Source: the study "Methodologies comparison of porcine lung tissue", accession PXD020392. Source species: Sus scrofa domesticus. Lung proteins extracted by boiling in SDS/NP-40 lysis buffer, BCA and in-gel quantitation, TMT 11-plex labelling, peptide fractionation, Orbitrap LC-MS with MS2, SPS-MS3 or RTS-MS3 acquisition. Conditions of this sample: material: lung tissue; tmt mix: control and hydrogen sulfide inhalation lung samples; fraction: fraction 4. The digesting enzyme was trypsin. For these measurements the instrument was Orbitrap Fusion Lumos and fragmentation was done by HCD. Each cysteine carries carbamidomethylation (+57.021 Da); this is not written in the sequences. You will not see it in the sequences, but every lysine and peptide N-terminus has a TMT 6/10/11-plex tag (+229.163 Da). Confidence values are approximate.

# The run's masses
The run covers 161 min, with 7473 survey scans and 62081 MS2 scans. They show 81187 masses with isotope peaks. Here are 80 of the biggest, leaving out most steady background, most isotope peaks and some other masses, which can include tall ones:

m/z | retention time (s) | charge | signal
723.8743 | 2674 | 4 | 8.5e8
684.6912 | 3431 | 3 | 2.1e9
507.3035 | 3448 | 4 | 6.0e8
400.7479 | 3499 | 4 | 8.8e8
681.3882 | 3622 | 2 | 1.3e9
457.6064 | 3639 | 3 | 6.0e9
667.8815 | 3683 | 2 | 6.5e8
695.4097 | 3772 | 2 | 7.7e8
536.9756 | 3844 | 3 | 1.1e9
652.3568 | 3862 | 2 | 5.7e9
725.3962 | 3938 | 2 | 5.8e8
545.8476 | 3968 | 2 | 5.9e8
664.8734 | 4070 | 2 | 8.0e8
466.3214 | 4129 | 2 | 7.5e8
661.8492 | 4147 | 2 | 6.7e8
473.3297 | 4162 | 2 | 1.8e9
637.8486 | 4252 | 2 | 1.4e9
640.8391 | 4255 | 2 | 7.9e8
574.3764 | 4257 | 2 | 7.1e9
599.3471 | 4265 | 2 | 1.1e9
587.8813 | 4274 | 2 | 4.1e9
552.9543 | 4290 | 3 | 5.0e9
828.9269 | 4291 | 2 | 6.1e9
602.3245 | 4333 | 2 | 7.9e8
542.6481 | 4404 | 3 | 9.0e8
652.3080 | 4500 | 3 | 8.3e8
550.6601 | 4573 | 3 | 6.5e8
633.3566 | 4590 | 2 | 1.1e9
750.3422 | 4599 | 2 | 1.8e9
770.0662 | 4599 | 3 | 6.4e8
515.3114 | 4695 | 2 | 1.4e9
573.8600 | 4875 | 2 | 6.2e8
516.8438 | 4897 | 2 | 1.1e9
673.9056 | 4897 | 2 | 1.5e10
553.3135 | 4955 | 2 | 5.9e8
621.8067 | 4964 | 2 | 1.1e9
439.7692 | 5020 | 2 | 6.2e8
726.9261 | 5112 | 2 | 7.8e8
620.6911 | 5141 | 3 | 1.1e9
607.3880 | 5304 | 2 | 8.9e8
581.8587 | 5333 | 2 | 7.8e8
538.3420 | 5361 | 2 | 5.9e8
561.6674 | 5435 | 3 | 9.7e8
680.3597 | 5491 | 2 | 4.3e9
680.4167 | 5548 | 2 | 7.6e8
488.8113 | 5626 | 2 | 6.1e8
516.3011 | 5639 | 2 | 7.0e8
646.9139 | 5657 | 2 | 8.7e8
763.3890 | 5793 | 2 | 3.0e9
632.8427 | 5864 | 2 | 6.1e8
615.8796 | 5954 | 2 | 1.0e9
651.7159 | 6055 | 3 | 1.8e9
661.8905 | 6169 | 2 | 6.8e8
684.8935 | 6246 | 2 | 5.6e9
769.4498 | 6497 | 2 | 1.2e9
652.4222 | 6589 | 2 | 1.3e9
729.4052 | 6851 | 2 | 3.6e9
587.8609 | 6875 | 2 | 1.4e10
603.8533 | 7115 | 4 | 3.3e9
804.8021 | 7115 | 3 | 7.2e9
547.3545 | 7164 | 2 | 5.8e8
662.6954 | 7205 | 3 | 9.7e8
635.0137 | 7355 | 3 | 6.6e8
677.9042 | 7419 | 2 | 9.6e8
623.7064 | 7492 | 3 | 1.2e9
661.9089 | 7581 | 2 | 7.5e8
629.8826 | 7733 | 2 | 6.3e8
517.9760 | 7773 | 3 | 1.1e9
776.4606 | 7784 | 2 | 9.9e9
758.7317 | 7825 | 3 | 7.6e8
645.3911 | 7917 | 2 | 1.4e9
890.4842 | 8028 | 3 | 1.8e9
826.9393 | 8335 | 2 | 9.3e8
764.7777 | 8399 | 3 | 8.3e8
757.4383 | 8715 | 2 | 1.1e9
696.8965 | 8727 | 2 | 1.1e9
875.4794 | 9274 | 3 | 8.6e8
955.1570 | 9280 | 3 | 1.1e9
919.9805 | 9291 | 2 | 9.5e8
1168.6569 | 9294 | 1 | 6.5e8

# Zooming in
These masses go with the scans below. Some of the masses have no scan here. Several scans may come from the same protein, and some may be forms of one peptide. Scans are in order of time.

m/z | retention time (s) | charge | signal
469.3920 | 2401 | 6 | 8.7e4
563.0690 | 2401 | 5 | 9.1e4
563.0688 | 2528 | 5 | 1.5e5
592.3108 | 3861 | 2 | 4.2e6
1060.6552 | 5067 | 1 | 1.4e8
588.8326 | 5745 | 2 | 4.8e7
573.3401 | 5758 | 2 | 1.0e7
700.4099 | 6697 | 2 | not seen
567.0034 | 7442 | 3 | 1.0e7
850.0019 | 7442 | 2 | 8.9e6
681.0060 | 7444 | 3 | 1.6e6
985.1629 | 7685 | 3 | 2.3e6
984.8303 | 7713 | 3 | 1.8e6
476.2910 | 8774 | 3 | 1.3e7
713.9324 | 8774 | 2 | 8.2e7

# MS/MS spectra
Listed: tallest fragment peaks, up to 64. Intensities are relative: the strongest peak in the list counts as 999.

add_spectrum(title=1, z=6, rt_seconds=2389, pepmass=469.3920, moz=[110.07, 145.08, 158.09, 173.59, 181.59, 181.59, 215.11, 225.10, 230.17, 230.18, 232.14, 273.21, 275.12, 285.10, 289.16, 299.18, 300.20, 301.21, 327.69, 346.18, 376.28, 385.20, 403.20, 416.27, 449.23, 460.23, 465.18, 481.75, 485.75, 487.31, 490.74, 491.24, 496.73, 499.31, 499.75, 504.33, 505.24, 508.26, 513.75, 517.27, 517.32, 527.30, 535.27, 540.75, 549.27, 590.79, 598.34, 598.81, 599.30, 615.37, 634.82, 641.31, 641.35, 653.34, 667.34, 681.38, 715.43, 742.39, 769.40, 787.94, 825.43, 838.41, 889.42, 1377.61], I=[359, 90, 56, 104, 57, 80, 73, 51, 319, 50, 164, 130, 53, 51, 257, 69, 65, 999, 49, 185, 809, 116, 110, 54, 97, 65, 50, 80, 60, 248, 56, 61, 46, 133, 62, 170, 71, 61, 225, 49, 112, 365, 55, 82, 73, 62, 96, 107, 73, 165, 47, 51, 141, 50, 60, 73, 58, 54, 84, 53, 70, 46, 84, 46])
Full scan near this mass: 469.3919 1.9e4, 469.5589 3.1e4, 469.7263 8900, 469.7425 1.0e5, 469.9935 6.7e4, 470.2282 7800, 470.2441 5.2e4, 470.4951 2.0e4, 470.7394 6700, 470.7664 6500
Interpreted peaks: 232.14 [y2 +GR], 289.16 [y3 +G], 145.08 [y3++], 346.18 [y4 +G], 173.59 [y4++], 403.20 [y5 +G], 460.23 [y6 +G], 416.27 [b2 +VS], 517.32 [b3 +T], 327.69 [b4++ +H], 769.40 [b5 +D], 385.20 [b5++], 449.23 [b6++ +Q], 513.75 [b7++ +E], 598.81 [b9++ +LG], 667.34 [b10++ +H], 838.41 [b13++ +LNN(deam)], 158.09 [y1-NH3], 215.11 [y2-NH3], 499.31 [b3-H2O], 505.24 [b7-NH3++], 110.07 [immonium H], 230.17 [tag ion]
Call: VSTHDQELGHLNN(deam)HHSGGGSGGGGGGR
Confidence: 50%
Not ruled out: VSTHDQELGHLN(deam)NHHSGGGSGGGGGGR (prob. 40%)

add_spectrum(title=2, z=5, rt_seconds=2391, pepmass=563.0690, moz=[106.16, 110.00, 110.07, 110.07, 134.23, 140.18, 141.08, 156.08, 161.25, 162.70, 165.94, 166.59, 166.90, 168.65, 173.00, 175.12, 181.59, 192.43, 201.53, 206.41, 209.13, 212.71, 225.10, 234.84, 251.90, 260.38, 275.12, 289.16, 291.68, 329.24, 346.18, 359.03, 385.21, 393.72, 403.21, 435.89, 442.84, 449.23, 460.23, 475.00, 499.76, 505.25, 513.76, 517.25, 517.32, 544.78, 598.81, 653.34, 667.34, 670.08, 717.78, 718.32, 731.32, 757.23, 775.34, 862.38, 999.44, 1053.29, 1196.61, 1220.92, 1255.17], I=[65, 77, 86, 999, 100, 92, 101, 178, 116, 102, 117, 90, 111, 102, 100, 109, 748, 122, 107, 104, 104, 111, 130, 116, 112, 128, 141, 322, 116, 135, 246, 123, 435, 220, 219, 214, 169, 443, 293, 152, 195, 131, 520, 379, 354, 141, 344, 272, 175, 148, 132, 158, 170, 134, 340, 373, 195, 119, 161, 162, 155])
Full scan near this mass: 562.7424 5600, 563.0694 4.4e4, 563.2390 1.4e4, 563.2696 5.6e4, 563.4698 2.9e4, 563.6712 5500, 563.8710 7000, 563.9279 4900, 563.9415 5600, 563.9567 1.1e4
Interpreted peaks: 175.12 [y1 +R], 289.16 [y3 +GG], 346.18 [y4 +G], 403.21 [y5 +G], 460.23 [y6 +G], 517.25 [y7 +G], 718.32 [y10 +GGS], 775.34 [y11 +G], 862.38 [y12 +S], 999.44 [y13 +H], 329.24 [b1 +V], 517.32 [b3 +ST], 385.21 [b5++ +HD], 449.23 [b6++ +Q], 513.76 [b7++ +E], 1196.61 [b9 +LG], 598.81 [b9++], 667.34 [b10++ +H], 731.32 [y17-NH3++], 505.25 [b7-NH3++], 225.10 [int. HS], 275.12 [int. HH], 110.07 [immonium H]
Call: VSTHDQELGHLNN(deam)HHSGGGSGGGGGGR
Confidence: 45%
Not ruled out: VSTHDQELGHLN(deam)NHHSGGGSGGGGGGR (prob. 40%)

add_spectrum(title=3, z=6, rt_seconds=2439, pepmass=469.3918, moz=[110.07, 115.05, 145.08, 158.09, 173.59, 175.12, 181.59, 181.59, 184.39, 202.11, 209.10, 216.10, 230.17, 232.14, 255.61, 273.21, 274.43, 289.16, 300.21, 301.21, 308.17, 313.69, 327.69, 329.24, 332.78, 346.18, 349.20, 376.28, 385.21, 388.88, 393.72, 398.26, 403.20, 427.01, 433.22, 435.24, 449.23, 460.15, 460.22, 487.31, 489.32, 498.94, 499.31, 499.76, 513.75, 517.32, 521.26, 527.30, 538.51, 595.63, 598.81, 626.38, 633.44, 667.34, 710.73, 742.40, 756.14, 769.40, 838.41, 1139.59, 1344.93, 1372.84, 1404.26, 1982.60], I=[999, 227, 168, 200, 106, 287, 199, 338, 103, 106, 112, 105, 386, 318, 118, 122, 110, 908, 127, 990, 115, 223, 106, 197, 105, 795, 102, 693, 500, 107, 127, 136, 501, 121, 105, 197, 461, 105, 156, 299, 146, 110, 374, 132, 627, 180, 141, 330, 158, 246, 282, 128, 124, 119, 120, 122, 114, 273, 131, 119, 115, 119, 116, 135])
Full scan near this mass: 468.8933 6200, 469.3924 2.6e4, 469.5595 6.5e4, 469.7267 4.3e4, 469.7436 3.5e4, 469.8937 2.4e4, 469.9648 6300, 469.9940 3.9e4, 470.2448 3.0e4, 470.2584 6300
Interpreted peaks: 175.12 [y1 +R], 232.14 [y2 +G], 289.16 [y3 +G], 145.08 [y3++], 346.18 [y4 +G], 173.59 [y4++], 403.20 [y5 +G], 202.11 [y5++], 460.22 [y6 +G], 329.24 [b1 +V], 517.32 [b3 +ST], 327.69 [b4++ +H], 769.40 [b5 +D], 385.21 [b5++], 449.23 [b6++ +Q], 513.75 [b7++ +E], 1139.59 [b8 +L], 598.81 [b9++ +G], 667.34 [b10++ +H], 838.41 [b13++ +LNN(deam)], 158.09 [y1-NH3], 398.26 [b2-H2O], 499.31 [b3-H2O], 489.32 [a3], 115.05 [int. GG], 308.17 [int. LGH], 110.07 [immonium H], 230.17 [tag ion]
Call: VSTHDQELGHLNN(deam)HHSGGGSGGGGGGR
Confidence: 45%
Not ruled out: VSTHDQELGHLN(deam)NHHSGGGSGGGGGGR (prob. 40%)

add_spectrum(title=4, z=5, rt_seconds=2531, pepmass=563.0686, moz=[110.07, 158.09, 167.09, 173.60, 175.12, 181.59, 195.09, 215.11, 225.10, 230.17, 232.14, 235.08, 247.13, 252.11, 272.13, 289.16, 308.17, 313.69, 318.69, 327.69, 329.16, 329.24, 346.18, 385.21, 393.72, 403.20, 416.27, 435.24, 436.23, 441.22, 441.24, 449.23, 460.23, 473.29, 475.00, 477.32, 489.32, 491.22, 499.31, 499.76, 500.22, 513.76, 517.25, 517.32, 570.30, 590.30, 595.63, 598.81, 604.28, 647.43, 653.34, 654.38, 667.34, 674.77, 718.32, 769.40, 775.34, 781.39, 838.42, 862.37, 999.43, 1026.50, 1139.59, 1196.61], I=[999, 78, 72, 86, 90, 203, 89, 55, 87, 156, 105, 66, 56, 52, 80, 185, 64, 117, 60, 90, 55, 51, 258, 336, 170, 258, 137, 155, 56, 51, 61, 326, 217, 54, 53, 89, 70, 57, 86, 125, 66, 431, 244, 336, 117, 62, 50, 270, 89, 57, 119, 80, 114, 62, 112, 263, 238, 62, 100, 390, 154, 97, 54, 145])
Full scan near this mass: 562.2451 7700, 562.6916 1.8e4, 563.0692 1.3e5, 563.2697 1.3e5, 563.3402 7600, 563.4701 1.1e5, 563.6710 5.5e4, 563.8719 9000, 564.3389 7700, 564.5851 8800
Interpreted peaks: 175.12 [y1 +R], 232.14 [y2 +G], 289.16 [y3 +G], 346.18 [y4 +G], 173.60 [y4++], 403.20 [y5 +G], 460.23 [y6 +G], 517.25 [y7 +G], 604.28 [y8 +S], 718.32 [y10 +GG], 775.34 [y11 +G], 862.37 [y12 +S], 999.43 [y13 +H], 500.22 [y13++], 329.24 [b1 +V], 416.27 [b2 +S], 517.32 [b3 +T], 654.38 [b4 +H], 327.69 [b4++], 769.40 [b5 +D], 385.21 [b5++], 449.23 [b6++ +Q], 1026.50 [b7 +E], 513.76 [b7++], 1139.59 [b8 +L], 570.30 [b8++], 1196.61 [b9 +G], 598.81 [b9++], 667.34 [b10++ +H], 781.39 [b12++ +LN(deam)], 838.42 [b13++ +N], 158.09 [y1-NH3], 215.11 [y2-NH3], 272.13 [y3-NH3], 329.16 [y4-NH3], 491.22 [y13-H2O++], 674.77 [y16-NH3++], 499.31 [b3-H2O], 318.69 [b4-H2O++], 590.30 [b9-NH3++], 489.32 [a3], 167.09 [int. GH-CO], 195.09 [int. GH], 225.10 [int. HS], 252.11 [int. NH], 308.17 [int. LGH], 110.07 [immonium H], 230.17 [tag ion]
Call: VSTHDQELGHLN(deam)NHHSGGGSGGGGGGR
Confidence: 80%
Not ruled out: VSTHDQELGHLNN(deam)HHSGGGSGGGGGGR (prob. 10%)

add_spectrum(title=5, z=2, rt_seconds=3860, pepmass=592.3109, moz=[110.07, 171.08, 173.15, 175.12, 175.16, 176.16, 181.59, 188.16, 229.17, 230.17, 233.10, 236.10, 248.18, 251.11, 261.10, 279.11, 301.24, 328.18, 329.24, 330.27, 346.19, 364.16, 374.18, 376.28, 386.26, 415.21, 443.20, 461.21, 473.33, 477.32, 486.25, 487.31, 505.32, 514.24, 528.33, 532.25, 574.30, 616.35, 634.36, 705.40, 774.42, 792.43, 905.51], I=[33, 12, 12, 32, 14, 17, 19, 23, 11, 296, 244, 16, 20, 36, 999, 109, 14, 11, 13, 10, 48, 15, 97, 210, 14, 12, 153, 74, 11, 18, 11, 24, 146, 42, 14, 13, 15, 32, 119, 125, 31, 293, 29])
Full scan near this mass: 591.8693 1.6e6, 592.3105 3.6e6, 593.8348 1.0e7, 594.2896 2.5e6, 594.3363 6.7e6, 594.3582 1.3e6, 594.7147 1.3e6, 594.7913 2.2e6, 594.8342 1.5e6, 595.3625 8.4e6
Interpreted peaks: none made
Call: unknown

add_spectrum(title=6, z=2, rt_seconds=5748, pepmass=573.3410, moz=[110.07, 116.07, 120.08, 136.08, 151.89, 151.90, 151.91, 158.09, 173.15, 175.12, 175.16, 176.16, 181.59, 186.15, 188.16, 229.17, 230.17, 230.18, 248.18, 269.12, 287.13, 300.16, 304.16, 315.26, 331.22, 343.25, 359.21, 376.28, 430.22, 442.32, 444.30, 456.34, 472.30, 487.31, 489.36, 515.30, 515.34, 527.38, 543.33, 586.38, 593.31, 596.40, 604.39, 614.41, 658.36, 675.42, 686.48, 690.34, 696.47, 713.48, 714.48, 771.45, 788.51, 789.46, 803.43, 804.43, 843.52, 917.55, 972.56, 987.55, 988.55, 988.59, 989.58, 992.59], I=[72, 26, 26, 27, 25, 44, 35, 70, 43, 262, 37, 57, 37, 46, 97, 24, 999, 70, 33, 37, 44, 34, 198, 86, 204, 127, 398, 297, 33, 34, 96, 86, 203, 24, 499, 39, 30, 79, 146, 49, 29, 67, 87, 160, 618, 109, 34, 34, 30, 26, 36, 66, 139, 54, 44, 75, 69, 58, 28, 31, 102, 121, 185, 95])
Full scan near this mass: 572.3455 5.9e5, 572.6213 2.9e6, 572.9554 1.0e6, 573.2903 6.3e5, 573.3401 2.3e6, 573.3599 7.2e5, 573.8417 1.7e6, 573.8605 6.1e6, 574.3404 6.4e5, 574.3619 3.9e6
Interpreted peaks: 175.12 [y1 +R], 304.16 [y2 +E], 690.34 [y6], 803.43 [y7 +L], 343.25 [b1 +L], 456.34 [b2 +L], 527.38 [b3 +A], 614.41 [b4 +S], 713.48 [b5 +V], 158.09 [y1-NH3], 287.13 [y2-NH3], 596.40 [b4-H2O], 315.26 [a1], 230.17 [tag ion]
Call: LLASVEER
Confidence: 99%

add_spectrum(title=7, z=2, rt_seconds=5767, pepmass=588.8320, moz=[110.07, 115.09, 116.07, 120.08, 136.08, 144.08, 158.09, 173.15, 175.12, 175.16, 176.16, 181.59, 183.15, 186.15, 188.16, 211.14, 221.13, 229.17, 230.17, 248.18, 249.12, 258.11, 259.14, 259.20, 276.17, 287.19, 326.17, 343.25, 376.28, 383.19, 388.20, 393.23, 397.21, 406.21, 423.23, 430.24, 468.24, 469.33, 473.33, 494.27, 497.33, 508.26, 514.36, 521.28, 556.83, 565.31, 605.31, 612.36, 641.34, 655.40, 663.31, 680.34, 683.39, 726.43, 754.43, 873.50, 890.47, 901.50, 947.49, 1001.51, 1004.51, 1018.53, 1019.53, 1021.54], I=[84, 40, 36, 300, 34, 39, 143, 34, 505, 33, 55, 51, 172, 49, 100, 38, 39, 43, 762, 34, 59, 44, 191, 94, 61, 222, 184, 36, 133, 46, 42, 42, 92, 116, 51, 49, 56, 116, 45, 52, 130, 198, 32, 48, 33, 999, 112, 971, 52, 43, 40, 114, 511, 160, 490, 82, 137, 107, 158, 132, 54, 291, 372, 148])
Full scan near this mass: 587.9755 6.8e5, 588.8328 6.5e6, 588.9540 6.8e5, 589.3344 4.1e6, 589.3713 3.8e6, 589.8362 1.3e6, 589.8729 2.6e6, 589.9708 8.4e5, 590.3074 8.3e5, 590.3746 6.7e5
Interpreted peaks: 175.12 [y1 +R], 276.17 [y2 +T], 423.23 [y3 +F], 494.27 [y4 +A], 565.31 [y5 +A], 680.34 [y6 +D], 890.47 [y8 +PI], 287.19 [b1 +G], 497.33 [b3 +PI], 612.36 [b4 +D], 683.39 [b5 +A], 754.43 [b6 +A], 901.50 [b7 +F], 158.09 [y1-NH3], 259.14 [y2-NH3], 406.21 [y3-NH3], 663.31 [y6-NH3], 259.20 [a1], 469.33 [a3], 655.40 [a5], 726.43 [a6], 873.50 [a7], 183.15 [int. PI-CO], 211.14 [int. PI], 221.13 [int. FT-CO], 249.12 [int. FT], 258.11 [int. DAA], 326.17 [int. PID], 397.21 [int. PIDA], 468.24 [int. PIDAA], 120.08 [immonium F], 230.17 [tag ion]
Call: GPIDAAFTR
Confidence: 99%

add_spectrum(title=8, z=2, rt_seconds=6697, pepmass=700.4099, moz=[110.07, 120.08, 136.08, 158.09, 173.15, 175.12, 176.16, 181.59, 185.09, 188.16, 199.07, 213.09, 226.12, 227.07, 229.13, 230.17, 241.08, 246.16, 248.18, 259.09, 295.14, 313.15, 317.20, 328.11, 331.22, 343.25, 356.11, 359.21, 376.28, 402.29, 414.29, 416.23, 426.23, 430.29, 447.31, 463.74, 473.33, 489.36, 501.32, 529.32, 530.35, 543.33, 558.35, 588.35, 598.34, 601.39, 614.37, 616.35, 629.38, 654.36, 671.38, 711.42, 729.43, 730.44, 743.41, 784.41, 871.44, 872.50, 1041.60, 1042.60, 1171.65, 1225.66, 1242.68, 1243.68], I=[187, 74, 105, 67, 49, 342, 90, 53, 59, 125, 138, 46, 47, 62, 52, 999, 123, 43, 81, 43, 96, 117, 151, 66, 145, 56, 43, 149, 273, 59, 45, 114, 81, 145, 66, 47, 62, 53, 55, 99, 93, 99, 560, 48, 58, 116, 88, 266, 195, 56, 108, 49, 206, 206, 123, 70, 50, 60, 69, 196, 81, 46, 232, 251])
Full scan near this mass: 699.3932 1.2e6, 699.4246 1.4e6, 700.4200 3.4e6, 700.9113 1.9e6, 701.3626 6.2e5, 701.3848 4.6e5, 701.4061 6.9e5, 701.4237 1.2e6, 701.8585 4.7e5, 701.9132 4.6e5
Interpreted peaks: 175.12 [y1 +R], 246.16 [y2 +A], 671.38 [y6], 359.21 [b1 +E], 416.23 [b2 +G], 529.32 [b3 +L], 616.35 [b4 +S], 729.43 [b5 +L], 158.09 [y1-NH3], 229.13 [y2-NH3], 654.36 [y6-NH3], 598.34 [b4-H2O], 711.42 [b5-H2O], 331.22 [a1], 501.32 [a3], 588.35 [a4], 295.14 [int. PSQ-H2O], 313.15 [int. PSQ], 426.23 [int. LPSQ], 230.17 [tag ion]
Call: EGLSLPSQLAR
Confidence: 99%

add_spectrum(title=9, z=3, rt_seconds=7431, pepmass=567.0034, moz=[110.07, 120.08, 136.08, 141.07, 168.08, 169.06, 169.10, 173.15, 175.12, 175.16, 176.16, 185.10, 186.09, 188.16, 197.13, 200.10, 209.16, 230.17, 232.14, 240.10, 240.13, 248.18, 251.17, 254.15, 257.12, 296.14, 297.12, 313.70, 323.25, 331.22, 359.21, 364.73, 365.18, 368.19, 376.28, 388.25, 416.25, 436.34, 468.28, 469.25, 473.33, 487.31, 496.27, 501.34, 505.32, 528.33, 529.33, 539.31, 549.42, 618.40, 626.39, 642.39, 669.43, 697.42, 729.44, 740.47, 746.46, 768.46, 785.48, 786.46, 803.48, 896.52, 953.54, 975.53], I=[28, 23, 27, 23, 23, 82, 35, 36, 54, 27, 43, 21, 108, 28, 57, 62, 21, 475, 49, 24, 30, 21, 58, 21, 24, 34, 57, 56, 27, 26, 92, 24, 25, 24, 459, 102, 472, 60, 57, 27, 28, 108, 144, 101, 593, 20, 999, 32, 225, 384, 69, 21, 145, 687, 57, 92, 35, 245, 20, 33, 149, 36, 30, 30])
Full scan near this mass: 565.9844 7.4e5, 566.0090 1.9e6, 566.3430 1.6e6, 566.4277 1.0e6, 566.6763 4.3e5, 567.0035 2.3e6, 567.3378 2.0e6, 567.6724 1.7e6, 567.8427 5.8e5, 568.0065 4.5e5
Interpreted peaks: 376.28 [y1 +K], 505.32 [y2 +E], 618.40 [y3 +L], 746.46 [y4 +Q], 803.48 [y5 +G], 642.39 [y10++], 416.25 [b1 +W], 529.33 [b2 +L], 626.39 [b3 +P], 697.42 [b4 +A], 768.46 [b5 +A], 896.52 [b6 +Q], 953.54 [b7 +G], 487.31 [y2-H2O], 729.44 [y4-NH3], 364.73 [y4-H2O++], 786.46 [y5-NH3], 388.25 [a1], 501.34 [a2], 669.43 [a4], 740.47 [a5], 169.10 [int. PA], 186.09 [int. QG], 200.10 [int. AQ], 240.13 [int. PAA], 257.12 [int. AQG], 368.19 [int. PAAQ], 230.17 [tag ion]
Call: WLPAAQGQLEK
Confidence: 99%

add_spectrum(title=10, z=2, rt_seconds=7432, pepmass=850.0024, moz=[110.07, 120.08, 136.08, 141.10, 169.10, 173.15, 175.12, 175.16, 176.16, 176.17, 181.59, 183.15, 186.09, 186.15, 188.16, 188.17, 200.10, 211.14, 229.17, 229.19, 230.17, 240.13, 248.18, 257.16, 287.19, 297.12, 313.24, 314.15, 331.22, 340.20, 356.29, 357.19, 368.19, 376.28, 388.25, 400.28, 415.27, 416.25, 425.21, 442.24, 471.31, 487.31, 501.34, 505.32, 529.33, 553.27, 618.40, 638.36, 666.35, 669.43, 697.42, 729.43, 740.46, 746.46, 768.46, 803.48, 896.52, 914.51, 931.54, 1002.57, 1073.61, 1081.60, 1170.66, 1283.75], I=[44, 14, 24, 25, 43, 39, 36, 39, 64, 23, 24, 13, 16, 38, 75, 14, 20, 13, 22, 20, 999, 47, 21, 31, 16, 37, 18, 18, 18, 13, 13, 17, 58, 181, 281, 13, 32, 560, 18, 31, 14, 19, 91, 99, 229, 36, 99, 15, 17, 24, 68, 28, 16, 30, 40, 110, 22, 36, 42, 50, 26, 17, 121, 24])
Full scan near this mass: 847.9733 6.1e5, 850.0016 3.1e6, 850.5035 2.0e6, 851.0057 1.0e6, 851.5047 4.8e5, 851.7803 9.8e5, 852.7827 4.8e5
The same neutral mass as scan 9, in a different charge state and at about the same time. The peaks in common include scan 9's b4, b5, b6, y1, y2, y3, y4 and y5.
Interpreted peaks: 376.28 [y1 +K], 505.32 [y2 +E], 618.40 [y3 +L], 746.46 [y4 +Q], 803.48 [y5 +G], 931.54 [y6 +Q], 1002.57 [y7 +A], 1073.61 [y8 +A], 1170.66 [y9 +P], 1283.75 [y10 +L], 416.25 [b1 +W], 529.33 [b2 +L], 697.42 [b4 +PA], 768.46 [b5 +A], 896.52 [b6 +Q], 1081.60 [b8 +GQ], 487.31 [y2-H2O], 729.43 [y4-NH3], 914.51 [y6-NH3], 388.25 [a1], 501.34 [a2], 669.43 [a4], 740.46 [a5], 141.10 [int. PA-CO], 169.10 [int. PA], 183.15 [int. LP-CO], 186.09 [int. QG], 200.10 [int. AQ], 211.14 [int. LP], 240.13 [int. PAA], 314.15 [int. QGQ], 368.19 [int. PAAQ], 425.21 [int. PAAQG], 553.27 [int. PAAQGQ], 230.17 [tag ion]
Call: WLPAAQGQLEK
Confidence: 99%

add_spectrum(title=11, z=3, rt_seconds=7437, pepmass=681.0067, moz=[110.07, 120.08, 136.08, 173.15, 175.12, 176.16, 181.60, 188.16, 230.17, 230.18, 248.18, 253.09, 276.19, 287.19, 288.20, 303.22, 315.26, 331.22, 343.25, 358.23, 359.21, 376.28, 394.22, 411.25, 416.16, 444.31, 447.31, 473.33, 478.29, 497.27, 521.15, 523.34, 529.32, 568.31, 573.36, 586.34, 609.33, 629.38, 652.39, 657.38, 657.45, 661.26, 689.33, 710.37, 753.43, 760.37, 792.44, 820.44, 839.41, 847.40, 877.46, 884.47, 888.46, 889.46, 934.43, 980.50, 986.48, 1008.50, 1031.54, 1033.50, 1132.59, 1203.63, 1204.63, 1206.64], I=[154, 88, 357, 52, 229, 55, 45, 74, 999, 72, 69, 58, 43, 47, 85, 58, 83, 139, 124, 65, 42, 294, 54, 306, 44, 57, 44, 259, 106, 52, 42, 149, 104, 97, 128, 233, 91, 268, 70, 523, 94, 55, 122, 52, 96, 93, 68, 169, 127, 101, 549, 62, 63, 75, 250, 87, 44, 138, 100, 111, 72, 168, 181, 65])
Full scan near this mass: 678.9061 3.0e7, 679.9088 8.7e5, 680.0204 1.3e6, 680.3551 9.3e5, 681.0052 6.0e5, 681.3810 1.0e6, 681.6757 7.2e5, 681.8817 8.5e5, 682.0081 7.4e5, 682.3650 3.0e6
Interpreted peaks: 175.12 [y1 +R], 1008.50 [y9], 343.25 [b1 +L], 847.40 [b5], 934.43 [b6 +S], 1033.50 [b7 +V], 181.60 [y3-NH3++], 315.26 [a1], 120.08 [immonium F], 230.17 [tag ion]
Call: LQESCSVCLAGLDGFR
Confidence: 90%

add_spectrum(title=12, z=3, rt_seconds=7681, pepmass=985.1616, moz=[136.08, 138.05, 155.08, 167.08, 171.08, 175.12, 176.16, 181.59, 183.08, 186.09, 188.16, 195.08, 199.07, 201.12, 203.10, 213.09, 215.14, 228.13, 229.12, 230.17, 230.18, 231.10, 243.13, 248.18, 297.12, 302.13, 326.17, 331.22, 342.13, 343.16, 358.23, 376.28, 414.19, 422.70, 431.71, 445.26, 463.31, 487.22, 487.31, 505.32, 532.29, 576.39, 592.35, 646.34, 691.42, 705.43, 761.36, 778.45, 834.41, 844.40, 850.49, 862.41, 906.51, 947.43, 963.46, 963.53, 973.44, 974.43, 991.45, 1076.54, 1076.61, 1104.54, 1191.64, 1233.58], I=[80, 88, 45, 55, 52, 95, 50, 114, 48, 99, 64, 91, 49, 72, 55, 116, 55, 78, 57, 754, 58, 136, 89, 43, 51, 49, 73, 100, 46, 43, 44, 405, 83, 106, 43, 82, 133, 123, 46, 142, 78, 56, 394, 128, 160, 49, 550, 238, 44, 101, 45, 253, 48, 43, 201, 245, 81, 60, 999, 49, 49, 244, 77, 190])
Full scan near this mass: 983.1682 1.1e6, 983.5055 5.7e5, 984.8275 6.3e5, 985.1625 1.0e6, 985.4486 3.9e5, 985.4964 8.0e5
Interpreted peaks: 376.28 [y1 +K], 505.32 [y2 +E], 592.35 [y3 +S], 691.42 [y4 +V], 778.45 [y5 +S], 906.51 [y6 +Q], 963.53 [y7 +G], 1076.61 [y8 +I], 1191.64 [y9 +D], 331.22 [b1 +T], 445.26 [b2 +N], 532.29 [b3 +S], 646.34 [b4 +N], 761.36 [b5 +D], 862.41 [b6 +T], 991.45 [b7 +E], 1104.54 [b8 +L], 1233.58 [b9 +E], 487.31 [y2-H2O], 844.40 [b6-H2O], 973.44 [b7-H2O], 974.43 [b7-NH3], 834.41 [a6], 963.46 [a7], 1076.54 [a8], 186.09 [int. AN], 201.12 [int. LD-CO], 203.10 [int. TE-CO], 213.09 [int. TE-H2O], 215.14 [int. EL-CO], 228.13 [int. NL], 229.12 [int. LD], 231.10 [int. TE], 243.13 [int. EL], 302.13 [int. TEA], 343.16 [int. NLD], 230.17 [tag ion]
Call: TNSNDTELETEANLDIGQSVSEK picked at isotope +1
Confidence: 98%

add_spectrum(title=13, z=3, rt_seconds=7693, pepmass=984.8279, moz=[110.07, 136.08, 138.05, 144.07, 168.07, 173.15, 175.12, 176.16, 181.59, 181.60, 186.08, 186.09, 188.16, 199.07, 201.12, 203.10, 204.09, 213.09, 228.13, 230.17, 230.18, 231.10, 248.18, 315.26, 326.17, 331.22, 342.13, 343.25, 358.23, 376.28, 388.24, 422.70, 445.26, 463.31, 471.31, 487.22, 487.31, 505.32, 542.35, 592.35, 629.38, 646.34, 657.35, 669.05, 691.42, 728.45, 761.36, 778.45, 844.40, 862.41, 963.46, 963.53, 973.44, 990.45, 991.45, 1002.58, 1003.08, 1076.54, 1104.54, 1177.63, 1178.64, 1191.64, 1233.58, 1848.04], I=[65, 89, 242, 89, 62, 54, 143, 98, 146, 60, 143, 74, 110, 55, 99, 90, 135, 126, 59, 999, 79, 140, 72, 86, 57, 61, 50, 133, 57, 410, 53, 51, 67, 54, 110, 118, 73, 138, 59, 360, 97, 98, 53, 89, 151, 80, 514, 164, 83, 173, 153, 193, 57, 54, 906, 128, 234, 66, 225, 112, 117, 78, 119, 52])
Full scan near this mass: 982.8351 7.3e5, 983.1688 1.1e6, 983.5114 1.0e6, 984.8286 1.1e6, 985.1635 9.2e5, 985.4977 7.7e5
Interpreted peaks: 376.28 [y1 +K], 505.32 [y2 +E], 592.35 [y3 +S], 691.42 [y4 +V], 778.45 [y5 +S], 963.53 [y7 +GQ], 1191.64 [y9 +DI], 331.22 [b1 +T], 445.26 [b2 +N], 646.34 [b4 +SN], 761.36 [b5 +D], 862.41 [b6 +T], 991.45 [b7 +E], 1104.54 [b8 +L], 1233.58 [b9 +E], 487.31 [y2-H2O], 844.40 [b6-H2O], 973.44 [b7-H2O], 963.46 [a7], 1076.54 [a8], 186.09 [int. AN], 203.10 [int. TE-CO], 213.09 [int. TE-H2O], 228.13 [int. NL], 231.10 [int. TE], 230.17 [tag ion]
Call: TNSNDTELETEANLDIGQSVSEK
Confidence: 99%

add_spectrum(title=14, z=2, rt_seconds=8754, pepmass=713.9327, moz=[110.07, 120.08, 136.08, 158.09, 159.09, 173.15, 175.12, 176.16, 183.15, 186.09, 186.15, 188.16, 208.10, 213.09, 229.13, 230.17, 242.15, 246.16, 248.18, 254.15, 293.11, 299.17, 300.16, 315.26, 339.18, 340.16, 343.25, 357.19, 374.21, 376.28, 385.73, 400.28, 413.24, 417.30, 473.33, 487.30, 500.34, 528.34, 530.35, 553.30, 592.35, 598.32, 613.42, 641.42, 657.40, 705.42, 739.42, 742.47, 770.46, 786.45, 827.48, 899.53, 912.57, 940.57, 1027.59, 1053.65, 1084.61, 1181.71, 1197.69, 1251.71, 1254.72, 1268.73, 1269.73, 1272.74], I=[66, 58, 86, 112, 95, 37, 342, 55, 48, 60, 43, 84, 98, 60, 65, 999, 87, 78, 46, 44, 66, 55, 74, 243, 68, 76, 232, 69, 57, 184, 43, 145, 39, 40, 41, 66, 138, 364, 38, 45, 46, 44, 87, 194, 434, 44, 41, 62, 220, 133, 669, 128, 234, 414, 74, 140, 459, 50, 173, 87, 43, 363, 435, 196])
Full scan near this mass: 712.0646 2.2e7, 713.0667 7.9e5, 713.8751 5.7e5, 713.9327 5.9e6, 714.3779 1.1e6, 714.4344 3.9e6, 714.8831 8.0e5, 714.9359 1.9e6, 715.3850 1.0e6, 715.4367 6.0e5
Interpreted peaks: 175.12 [y1 +R], 246.16 [y2 +A], 374.21 [y3 +Q], 487.30 [y4 +L], 657.40 [y6 +GL], 786.45 [y7 +E], 899.53 [y8 +L], 1027.59 [y9 +Q], 1084.61 [y10 +G], 343.25 [b1 +L], 400.28 [b2 +G], 528.34 [b3 +Q], 641.42 [b4 +L], 770.46 [b5 +E], 827.48 [b6 +G], 940.57 [b7 +L], 1053.65 [b8 +L], 1181.71 [b9 +Q], 158.09 [y1-NH3], 229.13 [y2-NH3], 357.19 [y3-NH3], 315.26 [a1], 500.34 [a3], 613.42 [a4], 742.47 [a5], 912.57 [a7], 705.42 [parent-NH3++], 186.09 [int. GQ], 242.15 [int. QL], 299.17 [int. GQL], 300.16 [int. LEG], 413.24 [int. LEGL], 230.17 [tag ion]
Call: LGQLEGLLQAR
Confidence: 99%

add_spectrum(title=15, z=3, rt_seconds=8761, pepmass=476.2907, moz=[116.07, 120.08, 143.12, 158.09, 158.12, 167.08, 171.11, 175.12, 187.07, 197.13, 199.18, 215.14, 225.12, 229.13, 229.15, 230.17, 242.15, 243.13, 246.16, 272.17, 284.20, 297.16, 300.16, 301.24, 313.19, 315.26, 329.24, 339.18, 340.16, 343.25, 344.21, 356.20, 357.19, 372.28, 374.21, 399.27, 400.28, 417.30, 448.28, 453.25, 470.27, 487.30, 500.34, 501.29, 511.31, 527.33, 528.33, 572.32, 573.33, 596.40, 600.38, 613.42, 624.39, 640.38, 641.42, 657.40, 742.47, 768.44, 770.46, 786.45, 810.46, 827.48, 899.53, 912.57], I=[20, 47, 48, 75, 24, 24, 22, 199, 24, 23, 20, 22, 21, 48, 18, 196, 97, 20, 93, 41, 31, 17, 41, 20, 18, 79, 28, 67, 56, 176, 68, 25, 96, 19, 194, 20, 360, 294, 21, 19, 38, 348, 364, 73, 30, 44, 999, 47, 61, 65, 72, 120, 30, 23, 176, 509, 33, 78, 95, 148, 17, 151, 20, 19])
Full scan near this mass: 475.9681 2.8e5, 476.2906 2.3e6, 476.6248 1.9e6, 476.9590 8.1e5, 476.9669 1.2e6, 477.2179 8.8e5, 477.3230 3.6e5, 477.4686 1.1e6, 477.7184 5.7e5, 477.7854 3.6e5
The same neutral mass as scan 14, in a different charge state and at about the same time. Shared peaks include scan 14's b6, y1, y2, y3, y4, y6, y7 and y8.
Interpreted peaks: 175.12 [y1 +R], 246.16 [y2 +A], 374.21 [y3 +Q], 487.30 [y4 +L], 600.38 [y5 +L], 657.40 [y6 +G], 786.45 [y7 +E], 899.53 [y8 +L], 343.25 [b1 +L], 400.28 [b2 +G], 528.33 [b3 +Q], 641.42 [b4 +L], 770.46 [b5 +E], 827.48 [b6 +G], 158.09 [y1-NH3], 229.13 [y2-NH3], 356.20 [y3-H2O], 357.19 [y3-NH3], 470.27 [y4-NH3], 640.38 [y6-NH3], 768.44 [y7-H2O], 511.31 [b3-NH3], 624.39 [b4-NH3], 810.46 [b6-NH3], 315.26 [a1], 372.28 [a2], 500.34 [a3], 613.42 [a4], 742.47 [a5], 143.12 [int. GL-CO], 171.11 [int. GL], 187.07 [int. EG], 215.14 [int. LE-CO], 225.12 [int. LE-H2O], 242.15 [int. QL], 243.13 [int. LE], 284.20 [int. GLL], 300.16 [int. LEG], 313.19 [int. LQA], 230.17 [tag ion]
Call: LGQLEGLLQAR
Confidence: 99%

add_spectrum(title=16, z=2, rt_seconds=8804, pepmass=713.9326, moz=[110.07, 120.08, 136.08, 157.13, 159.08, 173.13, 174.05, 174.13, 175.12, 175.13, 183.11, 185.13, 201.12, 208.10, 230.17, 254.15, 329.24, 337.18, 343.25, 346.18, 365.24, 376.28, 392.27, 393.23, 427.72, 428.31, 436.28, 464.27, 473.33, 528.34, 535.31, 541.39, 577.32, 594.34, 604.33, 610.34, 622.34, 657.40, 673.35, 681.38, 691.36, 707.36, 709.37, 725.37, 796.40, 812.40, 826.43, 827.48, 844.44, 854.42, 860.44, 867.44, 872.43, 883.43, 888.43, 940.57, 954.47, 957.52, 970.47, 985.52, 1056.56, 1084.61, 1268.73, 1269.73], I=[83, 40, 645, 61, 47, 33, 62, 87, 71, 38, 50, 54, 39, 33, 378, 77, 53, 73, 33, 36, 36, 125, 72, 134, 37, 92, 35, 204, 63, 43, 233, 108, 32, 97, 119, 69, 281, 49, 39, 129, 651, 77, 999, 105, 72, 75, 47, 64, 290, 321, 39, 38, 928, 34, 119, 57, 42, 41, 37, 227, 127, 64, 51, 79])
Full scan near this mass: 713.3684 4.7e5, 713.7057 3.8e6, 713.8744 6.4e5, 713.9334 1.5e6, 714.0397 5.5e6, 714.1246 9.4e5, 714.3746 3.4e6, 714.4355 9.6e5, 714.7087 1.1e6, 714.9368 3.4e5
The same precursor as scan 14. The peaks in common include scan 14's b1, b3, b6, b7, y1, y6 and y10.
Interpreted peaks: 175.12 [y1 +R], 657.40 [y6], 1084.61 [y10], 343.25 [b1 +L], 528.34 [b3 +GQ], 827.48 [b6 +LEG], 940.57 [b7 +L], 230.17 [tag ion]
Call: LGQLEGLLQAR
Confidence: 90%

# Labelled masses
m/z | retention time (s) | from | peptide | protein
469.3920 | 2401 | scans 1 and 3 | VSTHDQELGHLNN(deam)HHSGGGSGGGGGGR (uncertain) | EMILIN1
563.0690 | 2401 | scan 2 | VSTHDQELGHLNN(deam)HHSGGGSGGGGGGR (uncertain) | EMILIN1
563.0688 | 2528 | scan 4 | VSTHDQELGHLN(deam)NHHSGGGSGGGGGGR (uncertain) | EMILIN1
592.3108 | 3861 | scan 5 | not assigned | -
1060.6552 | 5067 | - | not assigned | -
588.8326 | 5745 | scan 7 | GPIDAAFTR | VTN
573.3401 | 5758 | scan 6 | LLASVEER | EMILIN1
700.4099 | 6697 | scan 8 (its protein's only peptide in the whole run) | EGLSLPSQLAR | Replication factor C subunit 3 (A0A8D1XPL8) (rests on one peptide)
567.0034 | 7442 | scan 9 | WLPAAQGQLEK | EMILIN1
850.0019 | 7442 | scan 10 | WLPAAQGQLEK | EMILIN1
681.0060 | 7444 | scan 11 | LQESCSVCLAGLDGFR | EMILIN1
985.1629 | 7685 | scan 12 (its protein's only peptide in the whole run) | TNSNDTELETEANLDIGQSVSEK picked at isotope +1 | Telomeric repeat-binding factor (A0A8D1SXD5) (rests on one peptide)
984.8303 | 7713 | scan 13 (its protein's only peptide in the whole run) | TNSNDTELETEANLDIGQSVSEK | Telomeric repeat-binding factor (A0A8D1SXD5) (rests on one peptide)
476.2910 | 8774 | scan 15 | LGQLEGLLQAR | EMILIN1
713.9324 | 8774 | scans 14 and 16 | LGQLEGLLQAR | EMILIN1

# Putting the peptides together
- Scans 1, 2, 3, 4, 6, 9, 10, 11, 14, 15 and 16: 5 peptides of EMILIN-1 (EMILIN1, A0A8D1N8G0). These scans cover residues 528-554, 577-592, 608-615, 717-727 and 846-856 of its 1292 residues.